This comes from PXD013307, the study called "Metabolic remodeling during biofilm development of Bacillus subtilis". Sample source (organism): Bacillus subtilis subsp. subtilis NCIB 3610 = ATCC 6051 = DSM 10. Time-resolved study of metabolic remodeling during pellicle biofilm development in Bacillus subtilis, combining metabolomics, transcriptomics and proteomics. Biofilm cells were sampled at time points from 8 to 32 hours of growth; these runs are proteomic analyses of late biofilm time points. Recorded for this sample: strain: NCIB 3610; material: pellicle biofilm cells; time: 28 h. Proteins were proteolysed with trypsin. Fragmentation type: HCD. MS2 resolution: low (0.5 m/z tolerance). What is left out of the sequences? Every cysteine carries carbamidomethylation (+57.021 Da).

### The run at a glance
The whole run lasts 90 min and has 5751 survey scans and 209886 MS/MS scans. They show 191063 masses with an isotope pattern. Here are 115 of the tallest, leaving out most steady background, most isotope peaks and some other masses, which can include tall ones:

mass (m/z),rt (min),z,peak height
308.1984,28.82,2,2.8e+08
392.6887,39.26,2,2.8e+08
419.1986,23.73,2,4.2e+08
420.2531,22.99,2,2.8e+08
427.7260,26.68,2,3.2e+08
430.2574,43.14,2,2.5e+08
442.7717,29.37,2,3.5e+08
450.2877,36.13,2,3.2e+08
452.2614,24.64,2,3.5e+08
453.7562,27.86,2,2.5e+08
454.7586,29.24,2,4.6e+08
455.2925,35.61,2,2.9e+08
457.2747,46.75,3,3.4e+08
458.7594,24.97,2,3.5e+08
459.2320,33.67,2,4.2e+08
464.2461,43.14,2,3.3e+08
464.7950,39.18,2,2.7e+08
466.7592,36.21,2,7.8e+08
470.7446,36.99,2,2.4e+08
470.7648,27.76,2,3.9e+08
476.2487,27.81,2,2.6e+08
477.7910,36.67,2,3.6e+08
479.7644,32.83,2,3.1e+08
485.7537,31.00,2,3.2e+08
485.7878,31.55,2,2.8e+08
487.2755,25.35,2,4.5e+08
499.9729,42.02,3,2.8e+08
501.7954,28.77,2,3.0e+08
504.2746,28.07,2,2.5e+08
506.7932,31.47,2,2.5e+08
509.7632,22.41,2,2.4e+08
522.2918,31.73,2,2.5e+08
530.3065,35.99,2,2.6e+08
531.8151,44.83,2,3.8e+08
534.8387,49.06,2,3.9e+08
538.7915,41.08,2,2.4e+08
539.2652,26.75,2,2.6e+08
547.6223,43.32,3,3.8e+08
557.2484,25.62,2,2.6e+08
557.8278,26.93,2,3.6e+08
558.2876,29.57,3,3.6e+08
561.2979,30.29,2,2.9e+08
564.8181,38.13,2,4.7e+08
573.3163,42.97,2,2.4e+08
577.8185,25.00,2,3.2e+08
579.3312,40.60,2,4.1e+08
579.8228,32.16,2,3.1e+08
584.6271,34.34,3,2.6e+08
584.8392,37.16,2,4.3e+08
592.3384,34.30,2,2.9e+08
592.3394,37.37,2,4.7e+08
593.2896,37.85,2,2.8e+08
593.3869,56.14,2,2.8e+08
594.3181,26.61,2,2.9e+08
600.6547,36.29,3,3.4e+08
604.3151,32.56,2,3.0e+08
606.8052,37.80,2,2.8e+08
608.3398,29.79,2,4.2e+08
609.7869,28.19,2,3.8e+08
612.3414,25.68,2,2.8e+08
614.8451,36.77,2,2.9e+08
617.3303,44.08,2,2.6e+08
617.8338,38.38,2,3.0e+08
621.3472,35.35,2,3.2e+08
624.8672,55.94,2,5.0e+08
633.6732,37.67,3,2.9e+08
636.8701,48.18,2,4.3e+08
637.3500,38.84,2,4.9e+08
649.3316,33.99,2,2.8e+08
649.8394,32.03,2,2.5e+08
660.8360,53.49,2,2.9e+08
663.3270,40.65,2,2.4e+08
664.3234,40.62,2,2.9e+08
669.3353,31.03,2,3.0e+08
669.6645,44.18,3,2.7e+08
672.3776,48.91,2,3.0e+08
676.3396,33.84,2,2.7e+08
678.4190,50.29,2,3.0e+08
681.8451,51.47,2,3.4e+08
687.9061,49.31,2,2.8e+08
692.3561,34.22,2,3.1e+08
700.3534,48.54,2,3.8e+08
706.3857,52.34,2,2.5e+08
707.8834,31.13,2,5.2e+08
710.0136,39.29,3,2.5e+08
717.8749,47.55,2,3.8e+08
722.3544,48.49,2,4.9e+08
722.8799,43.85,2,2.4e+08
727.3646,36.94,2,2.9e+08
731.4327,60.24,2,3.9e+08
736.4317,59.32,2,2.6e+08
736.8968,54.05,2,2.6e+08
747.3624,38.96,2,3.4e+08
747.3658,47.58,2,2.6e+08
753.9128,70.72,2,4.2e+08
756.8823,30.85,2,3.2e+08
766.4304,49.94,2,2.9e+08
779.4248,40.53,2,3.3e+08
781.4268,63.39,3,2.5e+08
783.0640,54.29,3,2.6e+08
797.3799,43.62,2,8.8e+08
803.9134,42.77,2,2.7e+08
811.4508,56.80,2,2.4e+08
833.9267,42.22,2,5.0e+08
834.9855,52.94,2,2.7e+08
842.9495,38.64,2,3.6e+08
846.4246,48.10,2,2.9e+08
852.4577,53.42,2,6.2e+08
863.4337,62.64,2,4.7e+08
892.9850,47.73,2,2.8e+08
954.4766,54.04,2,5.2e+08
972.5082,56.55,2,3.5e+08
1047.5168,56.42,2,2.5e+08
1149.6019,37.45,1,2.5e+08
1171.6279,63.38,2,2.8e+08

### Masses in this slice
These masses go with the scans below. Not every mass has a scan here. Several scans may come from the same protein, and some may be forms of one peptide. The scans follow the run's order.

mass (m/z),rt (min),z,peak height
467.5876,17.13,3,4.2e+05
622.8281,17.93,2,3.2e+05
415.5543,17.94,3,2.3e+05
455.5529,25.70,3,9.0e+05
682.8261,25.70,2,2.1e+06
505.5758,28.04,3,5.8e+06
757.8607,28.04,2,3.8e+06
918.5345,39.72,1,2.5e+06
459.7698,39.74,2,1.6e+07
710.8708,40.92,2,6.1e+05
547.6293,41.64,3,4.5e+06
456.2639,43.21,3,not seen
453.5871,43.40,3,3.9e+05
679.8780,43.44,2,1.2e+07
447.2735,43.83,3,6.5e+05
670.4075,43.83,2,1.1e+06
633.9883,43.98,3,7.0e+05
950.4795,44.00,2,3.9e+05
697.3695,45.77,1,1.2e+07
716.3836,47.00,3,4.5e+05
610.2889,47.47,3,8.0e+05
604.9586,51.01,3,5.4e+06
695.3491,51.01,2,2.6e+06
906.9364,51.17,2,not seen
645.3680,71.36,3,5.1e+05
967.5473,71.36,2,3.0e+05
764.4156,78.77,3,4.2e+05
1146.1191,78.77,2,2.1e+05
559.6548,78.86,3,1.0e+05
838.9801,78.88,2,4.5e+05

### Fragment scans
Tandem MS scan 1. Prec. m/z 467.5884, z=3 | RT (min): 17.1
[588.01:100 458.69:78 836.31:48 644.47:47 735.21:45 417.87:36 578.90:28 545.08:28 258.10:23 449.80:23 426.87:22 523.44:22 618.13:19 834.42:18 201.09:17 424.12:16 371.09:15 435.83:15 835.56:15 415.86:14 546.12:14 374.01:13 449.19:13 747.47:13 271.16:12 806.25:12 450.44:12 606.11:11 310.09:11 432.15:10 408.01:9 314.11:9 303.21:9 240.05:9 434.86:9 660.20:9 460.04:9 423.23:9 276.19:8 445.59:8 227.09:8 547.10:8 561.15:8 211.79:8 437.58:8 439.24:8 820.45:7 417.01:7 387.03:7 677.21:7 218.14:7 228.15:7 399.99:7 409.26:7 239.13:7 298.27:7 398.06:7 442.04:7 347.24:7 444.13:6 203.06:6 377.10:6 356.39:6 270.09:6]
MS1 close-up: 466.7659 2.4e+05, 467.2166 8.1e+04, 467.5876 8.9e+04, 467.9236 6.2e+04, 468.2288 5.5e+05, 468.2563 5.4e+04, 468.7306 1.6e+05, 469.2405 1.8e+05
Top candidate: IIEAQEEERKR [0.70]
Protein: Signal transduction histidine-protein kinase/phosphatase DegS (degS, P13799), if the peptide is right
Fragment annotation:
b2: 227.09
y5 3+: 240.05
y2: 303.21
b3: 356.39
y6 2+ or y10-H2O 3+: 424.12
y8 2+: 523.44
y9 2+: 588.01
y10 2+: 644.47

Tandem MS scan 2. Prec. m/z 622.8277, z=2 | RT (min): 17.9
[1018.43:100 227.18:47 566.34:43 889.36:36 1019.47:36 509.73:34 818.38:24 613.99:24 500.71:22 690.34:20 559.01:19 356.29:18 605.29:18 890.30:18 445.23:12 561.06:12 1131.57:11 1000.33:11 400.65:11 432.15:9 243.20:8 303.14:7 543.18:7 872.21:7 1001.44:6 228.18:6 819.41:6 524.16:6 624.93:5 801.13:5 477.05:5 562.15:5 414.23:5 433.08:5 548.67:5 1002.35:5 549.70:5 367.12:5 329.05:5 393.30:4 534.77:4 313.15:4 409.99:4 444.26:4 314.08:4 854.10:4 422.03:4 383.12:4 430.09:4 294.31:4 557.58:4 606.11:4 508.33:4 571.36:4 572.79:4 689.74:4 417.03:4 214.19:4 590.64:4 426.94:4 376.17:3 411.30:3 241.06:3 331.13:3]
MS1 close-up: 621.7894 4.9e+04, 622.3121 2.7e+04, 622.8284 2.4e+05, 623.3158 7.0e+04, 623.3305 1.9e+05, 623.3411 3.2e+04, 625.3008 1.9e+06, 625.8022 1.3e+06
Top candidate: IIEAQEEERK [0.99]
Protein: Signal transduction histidine-protein kinase/phosphatase DegS (degS, P13799)
Fragment annotation:
b2: 227.18
y2: 303.14
b3: 356.29
y6-H2O 2+: 400.65
y3-H2O: 414.23
y3: 432.15
y7 2+: 445.23
y8-H2O 2+: 500.71
y8 2+: 509.73
y4-H2O: 543.18
y4: 561.06
y4 13C: 562.15
y9 2+: 566.34
p-H2O 2+: 613.99
y5: 690.34
y6: 818.38
y6 13C: 819.41
y7: 889.36
y7 13C: 890.30
y8: 1018.43
y8 13C: 1019.47
y9: 1131.57

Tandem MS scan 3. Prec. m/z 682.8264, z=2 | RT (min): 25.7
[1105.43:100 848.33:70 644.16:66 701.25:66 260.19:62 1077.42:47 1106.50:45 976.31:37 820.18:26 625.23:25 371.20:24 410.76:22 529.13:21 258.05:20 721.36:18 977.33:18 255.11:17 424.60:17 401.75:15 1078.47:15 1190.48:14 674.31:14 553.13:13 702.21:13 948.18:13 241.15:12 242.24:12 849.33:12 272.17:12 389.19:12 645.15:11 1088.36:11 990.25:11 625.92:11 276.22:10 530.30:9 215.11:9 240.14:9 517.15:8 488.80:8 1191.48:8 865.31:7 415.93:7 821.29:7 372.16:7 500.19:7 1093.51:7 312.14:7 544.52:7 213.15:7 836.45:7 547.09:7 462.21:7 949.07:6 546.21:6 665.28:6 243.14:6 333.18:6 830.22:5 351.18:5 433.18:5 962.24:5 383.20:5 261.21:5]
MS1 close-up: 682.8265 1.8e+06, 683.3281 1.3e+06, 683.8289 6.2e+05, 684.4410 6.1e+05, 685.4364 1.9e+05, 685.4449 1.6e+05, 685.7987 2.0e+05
Top candidate: DRGAEDGFQEIK [0.99]
Protein: Signal transduction histidine-protein kinase/phosphatase DegS (degS, P13799)
Fragment annotation:
b2-NH3: 255.11
y2: 260.19
b2: 272.17
b3-NH3: 312.14
b7 2+: 351.18
y3-H2O: 371.20
b4-NH3: 383.20
y3: 389.19
b9 2+: 488.80
y4-NH3: 500.19
y4: 517.15
b5: 529.13
b5 13C: 530.30
y11 2+: 625.23
b6: 644.16
b6 13C: 645.15
b7: 701.25
b7 13C: 702.21
y6: 721.36
b8-H2O: 830.22
y7: 836.45
b8: 848.33
b8 13C: 849.33
b9: 976.31
b9 13C: 977.33
a10: 1077.42
b10-NH3: 1088.36
y10: 1093.51
b10: 1105.43
b10 13C: 1106.50
a11: 1190.48

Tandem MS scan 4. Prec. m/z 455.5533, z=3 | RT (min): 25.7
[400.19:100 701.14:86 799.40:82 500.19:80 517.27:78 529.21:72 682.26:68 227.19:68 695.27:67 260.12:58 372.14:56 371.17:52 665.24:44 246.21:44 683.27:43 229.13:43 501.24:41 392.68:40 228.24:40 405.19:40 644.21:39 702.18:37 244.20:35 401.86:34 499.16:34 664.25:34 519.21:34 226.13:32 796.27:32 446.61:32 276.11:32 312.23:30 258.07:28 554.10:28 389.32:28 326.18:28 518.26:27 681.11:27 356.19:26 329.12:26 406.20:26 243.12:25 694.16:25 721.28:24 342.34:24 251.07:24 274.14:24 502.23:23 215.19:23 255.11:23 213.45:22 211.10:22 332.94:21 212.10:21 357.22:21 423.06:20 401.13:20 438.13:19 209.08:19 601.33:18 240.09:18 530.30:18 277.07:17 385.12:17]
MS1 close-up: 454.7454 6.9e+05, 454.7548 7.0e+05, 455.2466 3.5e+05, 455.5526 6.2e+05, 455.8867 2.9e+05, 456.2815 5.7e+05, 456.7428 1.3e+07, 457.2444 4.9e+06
The same neutral mass as scan 3, in a different charge state and at about the same time. Recurring here: scan 3's b5, b6, y2, y3, y4 and y6.
Top candidate: DRGAEDGFQEIK [0.99]
Protein: Signal transduction histidine-protein kinase/phosphatase DegS (degS, P13799)
Fragment annotation:
y2-NH3: 243.12
a2: 244.20
b2-NH3: 255.11
y2: 260.12
b3: 329.12
y3: 389.32
b4: 400.19
b4 13C: 401.13
y4: 517.27
y4 13C: 518.26
y9 2+: 519.21
b5: 529.21
b5 13C: 530.30
b6: 644.21
y5: 664.25
y6: 721.28

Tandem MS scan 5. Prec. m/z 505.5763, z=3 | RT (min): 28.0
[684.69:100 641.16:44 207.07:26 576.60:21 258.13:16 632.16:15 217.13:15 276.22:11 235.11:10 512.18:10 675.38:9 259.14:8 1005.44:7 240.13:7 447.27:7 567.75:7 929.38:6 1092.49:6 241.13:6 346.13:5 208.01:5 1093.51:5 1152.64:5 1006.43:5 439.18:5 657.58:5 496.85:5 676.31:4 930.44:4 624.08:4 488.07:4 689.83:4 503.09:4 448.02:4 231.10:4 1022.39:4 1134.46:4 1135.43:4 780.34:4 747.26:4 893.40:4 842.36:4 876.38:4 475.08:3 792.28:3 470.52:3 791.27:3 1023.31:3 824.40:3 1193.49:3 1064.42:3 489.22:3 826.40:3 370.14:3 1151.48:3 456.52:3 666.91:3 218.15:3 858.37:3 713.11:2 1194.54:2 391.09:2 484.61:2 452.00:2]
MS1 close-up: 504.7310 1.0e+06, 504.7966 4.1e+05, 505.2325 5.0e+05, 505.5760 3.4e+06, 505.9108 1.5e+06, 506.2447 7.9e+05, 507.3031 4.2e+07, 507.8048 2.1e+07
Top candidate: FSEEEIRNAYEK [0.99]
Protein: Signal transduction histidine-protein kinase/phosphatase DegS (degS, P13799)
Fragment annotation:
a2: 207.07
b2-H2O: 217.13
b2: 235.11
y2-H2O: 258.13
y2: 276.22
b3-H2O: 346.13
y3: 439.18
y7 2+: 447.27
y8 2+: 512.18
y9 2+: 576.60
y10-H2O 2+ or y10-NH3 2+: 632.16
y10 2+: 641.16
y11-H2O 2+: 675.38
y11 2+ or b11 2+: 684.69
y6: 780.34
y7: 893.40
b8: 1005.44
b8 13C: 1006.43
y8: 1022.39
y8 13C: 1023.31
y9: 1151.48

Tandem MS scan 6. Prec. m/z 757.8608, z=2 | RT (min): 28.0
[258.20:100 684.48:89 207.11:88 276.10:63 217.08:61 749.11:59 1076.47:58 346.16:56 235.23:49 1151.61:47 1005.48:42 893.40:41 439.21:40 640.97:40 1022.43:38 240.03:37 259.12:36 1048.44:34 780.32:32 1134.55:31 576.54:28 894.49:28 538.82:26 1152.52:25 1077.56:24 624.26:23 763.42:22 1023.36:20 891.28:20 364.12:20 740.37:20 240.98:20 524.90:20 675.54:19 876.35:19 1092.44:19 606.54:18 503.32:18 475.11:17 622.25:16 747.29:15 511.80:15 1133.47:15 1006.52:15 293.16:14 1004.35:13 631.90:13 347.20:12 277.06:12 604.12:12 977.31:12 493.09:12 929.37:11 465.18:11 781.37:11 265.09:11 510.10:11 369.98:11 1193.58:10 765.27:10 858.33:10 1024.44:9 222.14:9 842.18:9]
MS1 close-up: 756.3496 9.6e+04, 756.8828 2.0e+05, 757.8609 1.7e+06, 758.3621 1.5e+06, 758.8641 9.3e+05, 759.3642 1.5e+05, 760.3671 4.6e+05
Same neutral mass as scan 5, in a different charge state and at about the same time. Recurring here: scan 5's y3, y6, y7, y8, y8 2+, y9, y9 2+ and y10 2+.
Top candidate: FSEEEIRNAYEK [0.99]
Protein: Signal transduction histidine-protein kinase/phosphatase DegS (degS, P13799)
Fragment annotation:
a2: 207.11
b2-H2O: 217.08
b2: 235.23
y2: 276.10
b3-H2O: 346.16
b3: 364.12
y3: 439.21
a4: 465.18
b4-H2O: 475.11
b4: 493.09
y4: 510.10
y8 2+: 511.80
y9 2+: 576.54
b5-H2O: 604.12
b5: 622.25
y5: 624.26
y10 2+: 640.97
y11 2+: 684.48
p-H2O 2+: 749.11
y6: 780.32
y6 13C: 781.37
b7: 891.28
y7: 893.40
y7 13C: 894.49
b8: 1005.48
b8 13C: 1006.52
y8: 1022.43
y8 13C: 1023.36
b9: 1076.47
b9 13C: 1077.56
y9: 1151.61
y9 13C: 1152.52

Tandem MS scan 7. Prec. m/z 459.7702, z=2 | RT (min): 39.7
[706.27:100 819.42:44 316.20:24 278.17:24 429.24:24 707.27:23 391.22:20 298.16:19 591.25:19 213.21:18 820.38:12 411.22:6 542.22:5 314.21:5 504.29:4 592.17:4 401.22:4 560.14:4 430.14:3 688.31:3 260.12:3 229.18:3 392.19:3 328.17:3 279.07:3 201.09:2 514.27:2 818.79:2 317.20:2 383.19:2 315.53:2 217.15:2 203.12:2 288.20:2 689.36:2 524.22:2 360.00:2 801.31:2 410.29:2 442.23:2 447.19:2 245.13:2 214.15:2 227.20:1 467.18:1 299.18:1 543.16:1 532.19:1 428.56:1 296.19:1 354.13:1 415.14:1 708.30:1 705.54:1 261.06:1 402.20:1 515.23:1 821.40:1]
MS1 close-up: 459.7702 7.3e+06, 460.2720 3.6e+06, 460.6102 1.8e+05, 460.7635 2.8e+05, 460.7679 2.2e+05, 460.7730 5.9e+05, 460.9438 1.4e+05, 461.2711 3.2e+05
Top candidate: VLDSILMK [0.99]
Protein: Signal transduction histidine-protein kinase/phosphatase DegS (degS, P13799)
Fragment annotation:
b2: 213.21
y2-H2O: 260.12
y2: 278.17
b3: 328.17
y3: 391.22
y3 13C: 392.19
y7-H2O 2+: 401.22
y4: 504.29
y5: 591.25
y5 13C: 592.17
y6-H2O: 688.31
y6: 706.27
y6 13C: 707.27
y7: 819.42
y7 13C: 820.38

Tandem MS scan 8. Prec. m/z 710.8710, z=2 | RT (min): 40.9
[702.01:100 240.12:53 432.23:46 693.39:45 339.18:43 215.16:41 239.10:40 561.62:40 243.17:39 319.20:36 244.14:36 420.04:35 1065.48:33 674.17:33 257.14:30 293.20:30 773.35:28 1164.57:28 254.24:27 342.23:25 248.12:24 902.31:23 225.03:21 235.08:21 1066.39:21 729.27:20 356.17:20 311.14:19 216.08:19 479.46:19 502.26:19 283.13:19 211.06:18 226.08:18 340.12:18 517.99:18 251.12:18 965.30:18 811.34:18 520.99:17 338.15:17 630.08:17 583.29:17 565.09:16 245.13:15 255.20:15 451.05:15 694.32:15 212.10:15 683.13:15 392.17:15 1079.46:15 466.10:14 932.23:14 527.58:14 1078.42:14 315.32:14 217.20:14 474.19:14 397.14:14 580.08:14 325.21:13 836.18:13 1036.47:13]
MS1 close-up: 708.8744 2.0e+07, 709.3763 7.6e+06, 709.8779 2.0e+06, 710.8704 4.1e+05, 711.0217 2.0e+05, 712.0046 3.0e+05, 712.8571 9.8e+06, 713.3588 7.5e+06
Top candidate: QQVYEVIELGDK [0.99]
Protein: Signal transduction histidine-protein kinase/phosphatase DegS (degS, P13799)
Fragment annotation:
b2-H2O: 239.10
b2-NH3: 240.12
b2: 257.14
y3: 319.20
b3-H2O: 338.15
b3-NH3: 339.18
b3: 356.17
y4: 432.23
b4-NH3: 502.26
y6: 674.17
p-H2O 2+: 702.01
b6-H2O: 729.27
y7: 773.35
y8: 902.31
y9: 1065.48
y9 13C: 1066.39
y10: 1164.57

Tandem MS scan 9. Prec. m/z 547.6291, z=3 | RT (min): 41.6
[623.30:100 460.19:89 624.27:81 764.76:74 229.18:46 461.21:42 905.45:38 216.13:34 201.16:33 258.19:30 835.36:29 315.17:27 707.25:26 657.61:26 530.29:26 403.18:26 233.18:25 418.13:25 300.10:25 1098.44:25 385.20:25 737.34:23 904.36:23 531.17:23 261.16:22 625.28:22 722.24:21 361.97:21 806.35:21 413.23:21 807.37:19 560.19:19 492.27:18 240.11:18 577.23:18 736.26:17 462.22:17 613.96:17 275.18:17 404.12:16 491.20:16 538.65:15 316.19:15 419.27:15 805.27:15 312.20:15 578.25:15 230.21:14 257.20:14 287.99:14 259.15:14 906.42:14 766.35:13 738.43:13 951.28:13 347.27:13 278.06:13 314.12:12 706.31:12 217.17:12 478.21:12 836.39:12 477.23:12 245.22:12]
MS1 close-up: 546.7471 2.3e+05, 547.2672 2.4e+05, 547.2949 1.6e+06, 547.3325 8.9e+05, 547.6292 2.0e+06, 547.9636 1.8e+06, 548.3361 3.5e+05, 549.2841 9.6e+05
Top candidate: IDVSKFDVIYGGAQK via the M+1 peak [0.85]
Fragment annotation:
a2: 201.16
b2: 229.18
y2: 275.18
a3: 300.10
y6 2+: 312.20
y4-H2O: 385.20
y4: 403.18
y8 2+: 418.13
y5: 460.19
y6: 623.30
y13 2+: 706.31
y7: 736.26
b7: 805.27
y8: 835.36
y8 13C: 836.39
b8: 904.36

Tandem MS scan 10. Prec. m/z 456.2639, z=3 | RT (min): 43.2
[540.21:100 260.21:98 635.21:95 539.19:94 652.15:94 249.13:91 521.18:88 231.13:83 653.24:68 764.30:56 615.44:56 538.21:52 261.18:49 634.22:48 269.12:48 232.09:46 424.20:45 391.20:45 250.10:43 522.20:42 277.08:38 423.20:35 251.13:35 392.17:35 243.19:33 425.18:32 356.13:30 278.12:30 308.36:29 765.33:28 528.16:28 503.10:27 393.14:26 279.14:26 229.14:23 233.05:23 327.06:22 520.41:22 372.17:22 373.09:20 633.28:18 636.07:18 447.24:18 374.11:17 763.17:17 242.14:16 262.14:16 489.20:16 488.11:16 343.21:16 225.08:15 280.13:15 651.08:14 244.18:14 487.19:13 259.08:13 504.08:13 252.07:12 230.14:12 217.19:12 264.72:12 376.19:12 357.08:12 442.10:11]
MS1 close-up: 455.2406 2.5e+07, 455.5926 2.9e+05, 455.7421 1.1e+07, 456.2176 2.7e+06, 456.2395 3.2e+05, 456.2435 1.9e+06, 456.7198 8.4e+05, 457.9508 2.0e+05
Top candidate: unidentified

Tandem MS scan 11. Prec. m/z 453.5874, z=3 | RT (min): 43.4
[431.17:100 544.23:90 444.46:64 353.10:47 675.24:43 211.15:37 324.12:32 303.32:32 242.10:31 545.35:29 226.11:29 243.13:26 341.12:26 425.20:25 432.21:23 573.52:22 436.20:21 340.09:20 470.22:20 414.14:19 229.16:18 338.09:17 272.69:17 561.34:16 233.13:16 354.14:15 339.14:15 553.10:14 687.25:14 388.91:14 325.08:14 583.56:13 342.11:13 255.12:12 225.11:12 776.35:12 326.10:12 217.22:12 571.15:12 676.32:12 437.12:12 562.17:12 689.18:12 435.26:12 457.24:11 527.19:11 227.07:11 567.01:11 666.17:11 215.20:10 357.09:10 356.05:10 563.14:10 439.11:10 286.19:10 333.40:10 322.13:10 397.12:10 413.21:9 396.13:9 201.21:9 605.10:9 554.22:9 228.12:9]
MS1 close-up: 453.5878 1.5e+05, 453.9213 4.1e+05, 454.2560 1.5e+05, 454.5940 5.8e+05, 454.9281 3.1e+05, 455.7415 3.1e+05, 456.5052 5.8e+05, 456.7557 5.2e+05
Top candidate: LQVELTMIQQR [0.99]
Protein: Signal transduction histidine-protein kinase/phosphatase DegS (degS, P13799)
Fragment annotation:
b2-NH3: 225.11
b2: 242.10
b3-NH3: 324.12
y5 2+: 338.09
b3: 341.12
y6 2+: 388.91
y3-H2O: 413.21
y3-NH3: 414.14
y3: 431.17
y3 13C: 432.21
b4: 470.22
y4-NH3: 527.19
y4: 544.23
y4 13C: 545.35
y5: 675.24
y5 13C: 676.32
y6: 776.35

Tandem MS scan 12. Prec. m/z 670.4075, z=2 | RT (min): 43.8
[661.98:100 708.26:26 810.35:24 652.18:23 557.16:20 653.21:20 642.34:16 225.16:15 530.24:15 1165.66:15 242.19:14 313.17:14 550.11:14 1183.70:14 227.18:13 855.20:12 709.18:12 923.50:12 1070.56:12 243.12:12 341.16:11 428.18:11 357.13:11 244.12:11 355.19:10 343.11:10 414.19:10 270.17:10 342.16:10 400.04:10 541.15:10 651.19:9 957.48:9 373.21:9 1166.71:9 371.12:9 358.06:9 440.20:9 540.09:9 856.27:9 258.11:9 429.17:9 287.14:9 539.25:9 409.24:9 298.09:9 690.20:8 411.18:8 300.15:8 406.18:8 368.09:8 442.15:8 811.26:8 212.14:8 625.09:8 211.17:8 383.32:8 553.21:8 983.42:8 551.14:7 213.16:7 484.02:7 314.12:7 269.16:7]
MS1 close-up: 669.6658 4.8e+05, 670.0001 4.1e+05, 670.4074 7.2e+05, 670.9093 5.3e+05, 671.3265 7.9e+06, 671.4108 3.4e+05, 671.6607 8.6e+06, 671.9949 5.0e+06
Top candidate: RLLGLQEIIER [0.99]
Protein: Signal transduction histidine-protein kinase/phosphatase DegS (degS, P13799)
Fragment annotation:
a2: 242.19
b2: 270.17
a3: 355.19
b3: 383.32
b4: 440.20
y4: 530.24
b5: 553.21
y5-NH3: 642.34
b7: 810.35
b7 13C: 811.26
b8: 923.50
y8: 957.48
y9: 1070.56
b10: 1165.66
b10 13C: 1166.71
y10: 1183.70

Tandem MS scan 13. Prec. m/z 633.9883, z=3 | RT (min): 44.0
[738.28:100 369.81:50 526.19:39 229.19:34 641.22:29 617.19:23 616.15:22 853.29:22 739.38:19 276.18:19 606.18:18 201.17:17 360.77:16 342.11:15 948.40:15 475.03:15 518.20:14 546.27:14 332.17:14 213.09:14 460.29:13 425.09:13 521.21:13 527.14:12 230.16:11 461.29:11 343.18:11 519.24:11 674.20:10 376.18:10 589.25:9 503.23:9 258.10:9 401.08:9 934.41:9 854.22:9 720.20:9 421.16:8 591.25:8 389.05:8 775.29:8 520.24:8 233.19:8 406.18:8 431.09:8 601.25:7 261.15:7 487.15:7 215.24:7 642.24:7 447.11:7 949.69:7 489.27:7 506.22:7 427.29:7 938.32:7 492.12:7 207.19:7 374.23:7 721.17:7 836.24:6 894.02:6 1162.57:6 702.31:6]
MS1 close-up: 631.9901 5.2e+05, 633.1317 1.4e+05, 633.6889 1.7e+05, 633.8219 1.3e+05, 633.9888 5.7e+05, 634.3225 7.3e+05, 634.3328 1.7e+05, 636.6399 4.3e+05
Top candidate: IDLFKPAYVDPDTSYR [0.99]
Protein: Multidrug-efflux transporter 1 regulator (bmrR, P39075)
Fragment annotation:
y3 2+: 213.09
b2: 229.19
b3: 342.11
y6 2+: 369.81
y3: 425.09
y7 2+: 427.29
b8 2+: 475.03
b4: 489.27
y4: 526.19
y4 13C: 527.14
b5: 617.19
y5: 641.22
y6-H2O: 720.20
y6: 738.28
y6 13C: 739.38
y7: 853.29
y7 13C: 854.22
y15 2+: 894.02
b8: 948.40
b10: 1162.57

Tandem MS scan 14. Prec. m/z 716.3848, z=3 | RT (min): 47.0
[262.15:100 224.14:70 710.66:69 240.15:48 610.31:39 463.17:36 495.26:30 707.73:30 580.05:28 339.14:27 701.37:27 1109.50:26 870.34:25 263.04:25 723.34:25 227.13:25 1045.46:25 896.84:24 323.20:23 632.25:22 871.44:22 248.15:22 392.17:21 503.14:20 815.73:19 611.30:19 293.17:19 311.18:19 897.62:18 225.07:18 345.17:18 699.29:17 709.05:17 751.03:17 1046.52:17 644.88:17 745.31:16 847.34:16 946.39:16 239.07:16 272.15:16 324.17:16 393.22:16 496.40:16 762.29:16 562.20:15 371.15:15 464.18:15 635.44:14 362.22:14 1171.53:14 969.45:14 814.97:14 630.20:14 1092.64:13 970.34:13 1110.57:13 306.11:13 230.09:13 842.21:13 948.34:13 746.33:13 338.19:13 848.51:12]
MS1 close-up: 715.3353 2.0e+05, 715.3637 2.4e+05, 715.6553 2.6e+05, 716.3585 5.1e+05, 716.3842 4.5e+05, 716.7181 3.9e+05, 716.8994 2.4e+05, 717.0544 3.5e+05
Top candidate: QQVYEVIELGDKLEVQTR [0.99]
Protein: Signal transduction histidine-protein kinase/phosphatase DegS (degS, P13799)
Fragment annotation:
b2-H2O: 239.07
b3-H2O: 338.19
b3-NH3: 339.14
b8 2+ or y8 2+: 495.26
y4: 503.14
y10 2+ or b10 2+: 580.05
b5-H2O: 630.20
y5: 632.25
p-H2O 3+: 710.66
y6: 745.31
y14 2+: 814.97
y16 2+: 946.39
y9: 1045.46
y9 13C: 1046.52

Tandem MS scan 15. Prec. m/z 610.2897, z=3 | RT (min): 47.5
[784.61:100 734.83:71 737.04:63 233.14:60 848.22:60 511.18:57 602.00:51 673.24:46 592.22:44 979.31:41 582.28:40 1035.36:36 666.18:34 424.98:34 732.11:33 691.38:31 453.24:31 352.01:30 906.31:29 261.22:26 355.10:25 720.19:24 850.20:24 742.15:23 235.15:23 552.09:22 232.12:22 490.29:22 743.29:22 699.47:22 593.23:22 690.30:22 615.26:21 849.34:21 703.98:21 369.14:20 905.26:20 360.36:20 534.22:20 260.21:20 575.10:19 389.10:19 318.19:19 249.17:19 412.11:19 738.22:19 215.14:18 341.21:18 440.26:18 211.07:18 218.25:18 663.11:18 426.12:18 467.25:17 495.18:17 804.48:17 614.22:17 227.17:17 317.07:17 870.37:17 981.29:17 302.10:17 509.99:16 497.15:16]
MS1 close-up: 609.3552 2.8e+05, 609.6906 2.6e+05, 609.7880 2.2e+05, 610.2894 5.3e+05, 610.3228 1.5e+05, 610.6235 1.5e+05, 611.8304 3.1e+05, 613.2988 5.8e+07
Top candidate: EIHDGPAQMLANVM(ox)MR [0.60]; EIHDGPAQMLANVMM(ox)R [0.35]
Protein: Signal transduction histidine-protein kinase/phosphatase DegS (degS, P13799)
Fragment annotation under the best match:
y3 2+: 227.17
a3: 352.01
y6 2+: 369.14
b8 2+: 424.98
y3: 453.24
b9 2+: 490.29
b4: 495.18
y4-H2O or b5-H2O: 534.22
y4 or b5: 552.09
b11 2+: 582.28
y5: 666.18
b7: 720.19
y6: 737.04
y6 13C: 738.22
b8: 848.22
b8 13C: 849.34
y7 or y15 2+: 850.20
b9: 979.31
y8: 981.29

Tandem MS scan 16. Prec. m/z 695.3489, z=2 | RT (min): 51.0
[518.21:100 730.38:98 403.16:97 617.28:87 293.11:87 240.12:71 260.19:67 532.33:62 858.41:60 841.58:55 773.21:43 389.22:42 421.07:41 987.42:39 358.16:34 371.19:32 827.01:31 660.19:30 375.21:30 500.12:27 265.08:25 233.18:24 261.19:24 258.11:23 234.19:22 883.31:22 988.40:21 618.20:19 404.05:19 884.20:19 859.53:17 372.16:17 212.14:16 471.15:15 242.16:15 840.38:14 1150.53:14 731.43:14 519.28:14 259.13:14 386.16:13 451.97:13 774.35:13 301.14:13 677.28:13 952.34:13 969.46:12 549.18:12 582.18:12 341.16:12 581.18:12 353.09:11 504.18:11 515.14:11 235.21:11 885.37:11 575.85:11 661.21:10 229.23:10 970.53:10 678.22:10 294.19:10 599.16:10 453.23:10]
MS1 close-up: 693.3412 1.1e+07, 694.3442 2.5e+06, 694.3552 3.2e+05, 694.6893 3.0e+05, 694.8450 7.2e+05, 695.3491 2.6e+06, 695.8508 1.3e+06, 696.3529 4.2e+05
Top candidate: (pyro)-QQYEQLVEELK [0.99]
Protein: Signal transduction histidine-protein kinase/phosphatase DegS (degS, P13799)
Fragment annotation:
a2: 212.14
b2: 240.12
y2-H2O: 242.16
y2: 260.19
y3-H2O: 371.19
a3: 375.21
b3-NH3: 386.16
y3: 389.22
b3: 403.16
b3 13C: 404.05
a4: 504.18
b4-NH3: 515.14
y4: 518.21
y4 13C: 519.28
b4: 532.33
y9 2+: 575.85
y5: 617.28
y5 13C: 618.20
b5: 660.19
b5 13C: 661.21
y6: 730.38
y6 13C: 731.43
b6: 773.21
b6 13C: 774.35
y7-H2O: 840.38
y7: 858.41
y7 13C: 859.53
y8-H2O: 969.46
y8: 987.42
y8 13C: 988.40
y9: 1150.53

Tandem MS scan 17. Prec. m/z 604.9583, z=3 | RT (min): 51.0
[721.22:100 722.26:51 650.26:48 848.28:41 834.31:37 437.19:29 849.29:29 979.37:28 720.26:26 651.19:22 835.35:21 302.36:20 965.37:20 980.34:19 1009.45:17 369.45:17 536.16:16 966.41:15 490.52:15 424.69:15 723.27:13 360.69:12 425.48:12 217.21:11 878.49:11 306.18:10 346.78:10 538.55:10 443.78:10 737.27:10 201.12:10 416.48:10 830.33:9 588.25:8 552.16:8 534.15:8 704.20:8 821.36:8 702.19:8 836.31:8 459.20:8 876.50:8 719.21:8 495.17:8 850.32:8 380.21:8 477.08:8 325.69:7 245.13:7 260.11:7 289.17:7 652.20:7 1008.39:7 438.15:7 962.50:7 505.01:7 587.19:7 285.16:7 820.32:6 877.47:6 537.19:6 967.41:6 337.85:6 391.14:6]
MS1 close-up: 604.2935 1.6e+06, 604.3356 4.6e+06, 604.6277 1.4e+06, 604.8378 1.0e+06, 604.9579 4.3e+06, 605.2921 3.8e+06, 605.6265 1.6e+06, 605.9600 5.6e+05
Top candidate: EIHDGPAQMLANVMMR [0.99]
Protein: Signal transduction histidine-protein kinase/phosphatase DegS (degS, P13799)
Fragment annotation:
y2: 306.18
b7 2+: 360.69
b3: 380.21
b8 2+: 424.69
y3: 437.19
y3 13C: 438.15
b4-H2O: 477.08
b9 2+: 490.52
b4: 495.17
b5-H2O: 534.15
y4: 536.16
y4 13C: 537.19
b5: 552.16
y5: 650.26
y5 13C: 651.19
b7-H2O: 702.19
y6-NH3: 704.20
b7: 720.26
y6: 721.22
y6 13C: 722.26
b8-H2O: 830.33
y7: 834.31
y7 13C: 835.35
b8: 848.28
b8 13C: 849.29
y8: 965.37
y8 13C: 966.41
b9: 979.37
b9 13C: 980.34

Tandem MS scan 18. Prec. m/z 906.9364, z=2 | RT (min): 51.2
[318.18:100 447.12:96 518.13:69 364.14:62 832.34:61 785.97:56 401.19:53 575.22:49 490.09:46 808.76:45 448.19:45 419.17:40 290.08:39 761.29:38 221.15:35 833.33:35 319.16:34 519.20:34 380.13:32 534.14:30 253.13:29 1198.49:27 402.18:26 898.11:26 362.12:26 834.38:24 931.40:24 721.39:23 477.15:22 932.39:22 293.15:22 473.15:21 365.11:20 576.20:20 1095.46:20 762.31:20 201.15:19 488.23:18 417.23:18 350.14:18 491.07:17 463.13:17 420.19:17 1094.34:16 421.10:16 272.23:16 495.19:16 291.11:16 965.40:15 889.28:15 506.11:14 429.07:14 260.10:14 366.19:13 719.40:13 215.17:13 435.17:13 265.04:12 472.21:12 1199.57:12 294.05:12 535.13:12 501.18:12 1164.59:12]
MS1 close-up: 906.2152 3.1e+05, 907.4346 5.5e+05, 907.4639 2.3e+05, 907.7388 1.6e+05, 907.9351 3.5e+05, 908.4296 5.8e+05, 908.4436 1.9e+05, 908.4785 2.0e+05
Same neutral mass as scan 17, in a different charge state and at about the same time. Recurring here: that scan's b3, b4, y6 and y8.
Top candidate: EIHDGPAQMLANVMMR [0.90]
Protein: Signal transduction histidine-protein kinase/phosphatase DegS (degS, P13799)
Fragment annotation:
a2: 215.17
b3-H2O: 362.12
b3: 380.13
y3-H2O: 419.17
b4-H2O: 477.15
b4: 495.19
y4-H2O: 518.13
b5-H2O: 534.14
b5-H2O 13C: 535.13
y6: 721.39
y14 2+: 785.97
p-H2O 2+: 898.11
y8: 965.40
y10: 1164.59

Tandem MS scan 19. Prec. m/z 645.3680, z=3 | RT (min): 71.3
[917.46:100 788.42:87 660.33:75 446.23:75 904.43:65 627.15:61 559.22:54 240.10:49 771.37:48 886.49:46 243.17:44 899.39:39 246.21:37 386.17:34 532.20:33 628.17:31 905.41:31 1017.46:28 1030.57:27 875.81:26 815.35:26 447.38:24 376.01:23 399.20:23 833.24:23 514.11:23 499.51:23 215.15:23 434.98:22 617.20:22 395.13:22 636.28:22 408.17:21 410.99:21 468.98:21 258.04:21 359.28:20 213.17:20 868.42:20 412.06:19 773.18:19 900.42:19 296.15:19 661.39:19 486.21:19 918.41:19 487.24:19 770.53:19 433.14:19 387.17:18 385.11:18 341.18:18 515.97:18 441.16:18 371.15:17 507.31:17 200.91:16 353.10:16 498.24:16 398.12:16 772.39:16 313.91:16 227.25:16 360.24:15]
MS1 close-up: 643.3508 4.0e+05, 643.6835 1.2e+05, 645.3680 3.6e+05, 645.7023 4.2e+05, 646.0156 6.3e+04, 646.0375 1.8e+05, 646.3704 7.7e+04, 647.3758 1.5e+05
Top candidate: EKLDFLSALEQTISLVK [0.99]
Protein: Multidrug-efflux transporter 1 regulator (bmrR, P39075)
Fragment annotation:
b2-H2O: 240.10
y2: 246.21
b2: 258.04
y3-H2O: 341.18
y3: 359.28
b3: 371.15
y4: 446.23
y4 13C: 447.38
b4: 486.21
y9 2+: 515.97
y5: 559.22
y6: 660.33
y6 13C: 661.39
y7-NH3: 771.37
y7-NH3 13C: 772.39
y7: 788.42
b7-H2O: 815.35
b8: 904.43
b8 13C: 905.41
y8: 917.46
y8 13C: 918.41
b9: 1017.46
y9: 1030.57

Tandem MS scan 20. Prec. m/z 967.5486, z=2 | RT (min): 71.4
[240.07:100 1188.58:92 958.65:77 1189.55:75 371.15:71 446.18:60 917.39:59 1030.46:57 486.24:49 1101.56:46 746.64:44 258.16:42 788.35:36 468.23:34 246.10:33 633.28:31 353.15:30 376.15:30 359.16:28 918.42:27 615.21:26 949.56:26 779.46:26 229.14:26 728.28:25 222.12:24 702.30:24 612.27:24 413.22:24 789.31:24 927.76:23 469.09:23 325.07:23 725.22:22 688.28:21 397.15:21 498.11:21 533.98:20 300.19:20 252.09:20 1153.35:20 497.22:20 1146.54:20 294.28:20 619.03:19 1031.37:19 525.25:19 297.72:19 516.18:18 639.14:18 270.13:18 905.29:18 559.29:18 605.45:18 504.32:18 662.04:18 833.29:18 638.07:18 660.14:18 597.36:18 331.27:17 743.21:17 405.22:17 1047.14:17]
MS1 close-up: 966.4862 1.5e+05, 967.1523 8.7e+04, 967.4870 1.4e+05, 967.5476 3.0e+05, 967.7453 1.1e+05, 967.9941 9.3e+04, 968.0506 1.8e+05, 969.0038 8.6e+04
Same neutral mass as scan 19, at another charge and at about the same time. Shared peaks include scan 19's b4, y2, y3, y4, y5, y7, y8 and y9.
Top candidate: EKLDFLSALEQTISLVK [0.99]
Protein: Multidrug-efflux transporter 1 regulator (bmrR, P39075)
Fragment annotation:
b2-H2O: 240.07
y2: 246.10
b2: 258.16
b3-H2O: 353.15
y3: 359.16
b3: 371.15
y4: 446.18
b4-H2O: 468.23
b4: 486.24
y5: 559.29
b5-H2O: 615.21
b5: 633.28
b6-H2O: 728.28
y7: 788.35
y7 13C: 789.31
b7: 833.29
y8: 917.39
y8 13C: 918.42
p-H2O 2+: 958.65
y9: 1030.46
y9 13C: 1031.37
y10: 1101.56
b10: 1146.54
y11: 1188.58
y11 13C: 1189.55

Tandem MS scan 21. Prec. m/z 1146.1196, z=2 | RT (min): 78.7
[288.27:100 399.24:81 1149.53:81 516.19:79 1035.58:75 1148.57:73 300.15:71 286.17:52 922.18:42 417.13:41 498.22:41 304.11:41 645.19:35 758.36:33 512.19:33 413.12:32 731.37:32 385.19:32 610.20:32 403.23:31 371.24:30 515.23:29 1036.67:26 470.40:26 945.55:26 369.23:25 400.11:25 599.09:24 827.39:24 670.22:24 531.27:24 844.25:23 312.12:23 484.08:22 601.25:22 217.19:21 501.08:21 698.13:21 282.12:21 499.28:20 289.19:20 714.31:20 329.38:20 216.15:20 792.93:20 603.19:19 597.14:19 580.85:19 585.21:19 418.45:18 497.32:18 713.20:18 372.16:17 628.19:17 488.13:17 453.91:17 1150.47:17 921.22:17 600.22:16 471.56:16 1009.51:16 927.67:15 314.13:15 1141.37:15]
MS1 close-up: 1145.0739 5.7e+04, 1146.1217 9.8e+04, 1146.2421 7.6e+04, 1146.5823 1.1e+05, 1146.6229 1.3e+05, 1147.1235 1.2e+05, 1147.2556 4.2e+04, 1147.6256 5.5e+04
Top candidate: SESLVSQITVVLNYLNQDLR [0.99]
Protein: Signal transduction histidine-protein kinase/phosphatase DegS (degS, P13799)
Fragment annotation:
b2: 217.19
b3-H2O: 286.17
y2: 288.27
b3: 304.11
b4-H2O: 399.24
b4-H2O 13C: 400.11
y3: 403.23
b4: 417.13
a5: 488.13
b5-H2O: 498.22
b5: 516.19
y4: 531.27
b6-H2O: 585.21
b6: 603.19
y5: 645.19
b7-H2O: 713.20
b7-NH3: 714.31
b7: 731.37
y6: 758.36
b8-NH3: 827.39
b8: 844.25
b9: 945.55
y8: 1035.58
y8 13C: 1036.67
y9: 1148.57

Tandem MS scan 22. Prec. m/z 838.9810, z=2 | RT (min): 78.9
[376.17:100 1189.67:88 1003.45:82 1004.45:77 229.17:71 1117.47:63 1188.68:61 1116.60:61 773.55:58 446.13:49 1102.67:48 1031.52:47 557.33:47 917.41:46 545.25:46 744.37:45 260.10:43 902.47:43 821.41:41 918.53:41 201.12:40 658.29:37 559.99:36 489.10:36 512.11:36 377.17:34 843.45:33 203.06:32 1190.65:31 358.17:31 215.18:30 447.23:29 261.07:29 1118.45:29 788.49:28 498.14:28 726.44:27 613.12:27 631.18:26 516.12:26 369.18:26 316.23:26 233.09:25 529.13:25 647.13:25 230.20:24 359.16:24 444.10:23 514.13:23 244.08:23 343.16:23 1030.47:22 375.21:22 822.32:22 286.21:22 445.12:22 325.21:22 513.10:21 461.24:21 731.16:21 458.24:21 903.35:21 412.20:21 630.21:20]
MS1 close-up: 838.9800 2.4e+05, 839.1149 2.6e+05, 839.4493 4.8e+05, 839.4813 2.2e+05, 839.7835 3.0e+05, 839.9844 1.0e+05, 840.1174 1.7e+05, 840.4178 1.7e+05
Against scan 19, the neutral mass is about 257.13 Da lighter. The peaks in common include scan 19's y4, y7, y8 and y9. Moved by the same mass: that scan's b4 to 229.17 (b2 here), b8 to 647.13 (b6 here).
Top candidate: LDFLSALEQTISLVK [0.98]
Protein: Multidrug-efflux transporter 1 regulator (bmrR, P39075)
Fragment annotation:
a2: 201.12
b2: 229.17
b3-H2O: 358.17
b3: 376.17
b3 13C: 377.17
y4: 446.13
a4: 461.24
b4: 489.10
b6: 647.13
y7: 788.49
y8: 917.41
y9: 1030.47
y11: 1188.68

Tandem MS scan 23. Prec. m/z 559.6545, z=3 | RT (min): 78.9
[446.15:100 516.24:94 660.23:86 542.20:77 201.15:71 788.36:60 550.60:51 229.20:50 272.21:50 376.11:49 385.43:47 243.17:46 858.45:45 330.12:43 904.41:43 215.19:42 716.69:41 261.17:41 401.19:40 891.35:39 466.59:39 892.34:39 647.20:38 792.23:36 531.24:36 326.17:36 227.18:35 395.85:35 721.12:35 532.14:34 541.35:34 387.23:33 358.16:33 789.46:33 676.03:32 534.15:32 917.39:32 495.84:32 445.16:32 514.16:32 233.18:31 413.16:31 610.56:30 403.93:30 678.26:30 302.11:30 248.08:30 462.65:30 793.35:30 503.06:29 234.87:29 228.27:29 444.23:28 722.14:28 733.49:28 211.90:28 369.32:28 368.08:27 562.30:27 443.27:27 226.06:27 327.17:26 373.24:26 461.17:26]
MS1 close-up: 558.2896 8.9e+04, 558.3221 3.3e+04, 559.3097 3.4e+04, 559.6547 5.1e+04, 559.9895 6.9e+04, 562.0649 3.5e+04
Same neutral mass as scan 22, in a different charge state and at about the same time. The peaks in common include that scan's b3, b6, y4, y7 and y8.
Top candidate: LDFLSALEQTISLVK [0.98]
Protein: Multidrug-efflux transporter 1 regulator (bmrR, P39075)
Fragment annotation:
b3: 376.11
b8 2+: 445.16
y4: 446.15
a4: 461.17
y9 2+: 516.24
b6: 647.20
y6: 660.23
y7: 788.36
y7 13C: 789.46
y8: 917.39

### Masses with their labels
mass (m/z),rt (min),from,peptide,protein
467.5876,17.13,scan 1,IIEAQEEERKR (uncertain),"degS, if the peptide is right"
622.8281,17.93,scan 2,IIEAQEEERK,degS
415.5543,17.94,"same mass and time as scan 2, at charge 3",IIEAQEEERK,degS
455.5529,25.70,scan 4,DRGAEDGFQEIK,degS
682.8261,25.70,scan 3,DRGAEDGFQEIK,degS
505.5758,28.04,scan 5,FSEEEIRNAYEK,degS
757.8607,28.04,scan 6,FSEEEIRNAYEK,degS
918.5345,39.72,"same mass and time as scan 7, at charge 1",VLDSILMK,degS
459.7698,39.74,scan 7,VLDSILMK,degS
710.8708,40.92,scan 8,QQVYEVIELGDK,degS
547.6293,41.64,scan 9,IDVSKFDVIYGGAQK via the M+1 peak,-
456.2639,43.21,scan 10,unknown,-
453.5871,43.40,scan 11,LQVELTMIQQR,degS
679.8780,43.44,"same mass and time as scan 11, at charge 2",LQVELTMIQQR,degS
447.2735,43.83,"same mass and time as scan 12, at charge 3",RLLGLQEIIER,degS
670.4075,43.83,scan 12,RLLGLQEIIER,degS
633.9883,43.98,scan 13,IDLFKPAYVDPDTSYR,bmrR
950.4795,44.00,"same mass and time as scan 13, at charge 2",IDLFKPAYVDPDTSYR,bmrR
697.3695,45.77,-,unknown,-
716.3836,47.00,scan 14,QQVYEVIELGDKLEVQTR,degS
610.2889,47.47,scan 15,EIHDGPAQMLANVM(ox)MR (site uncertain),degS
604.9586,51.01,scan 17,EIHDGPAQMLANVMMR,degS
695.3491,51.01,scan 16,(pyro)-QQYEQLVEELK,degS
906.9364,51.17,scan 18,EIHDGPAQMLANVMMR,degS
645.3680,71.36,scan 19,EKLDFLSALEQTISLVK,bmrR
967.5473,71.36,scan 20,EKLDFLSALEQTISLVK,bmrR
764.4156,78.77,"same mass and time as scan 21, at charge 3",SESLVSQITVVLNYLNQDLR,degS
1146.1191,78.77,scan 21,SESLVSQITVVLNYLNQDLR,degS
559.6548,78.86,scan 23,LDFLSALEQTISLVK,bmrR
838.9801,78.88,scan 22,LDFLSALEQTISLVK,bmrR

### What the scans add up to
- Scans 2, 3, 4, 5, 6, 7, 8, 11, 12, 14, 15, 16, 17, 18 and 21: 11 peptides of Signal transduction histidine-protein kinase/phosphatase DegS (degS, P13799). These scans cover residues 10-17, 38-48, 52-69, 85-96, 100-110, 124-154, 173-182, 187-202 and 212-223 of its 385 residues. Scan 1 may belong here too.
- Scans 13, 19, 20, 22 and 23: 3 peptides of Multidrug-efflux transporter 1 regulator (bmrR, P39075). These scans cover residues 28-43 and 93-109 of its 278 residues.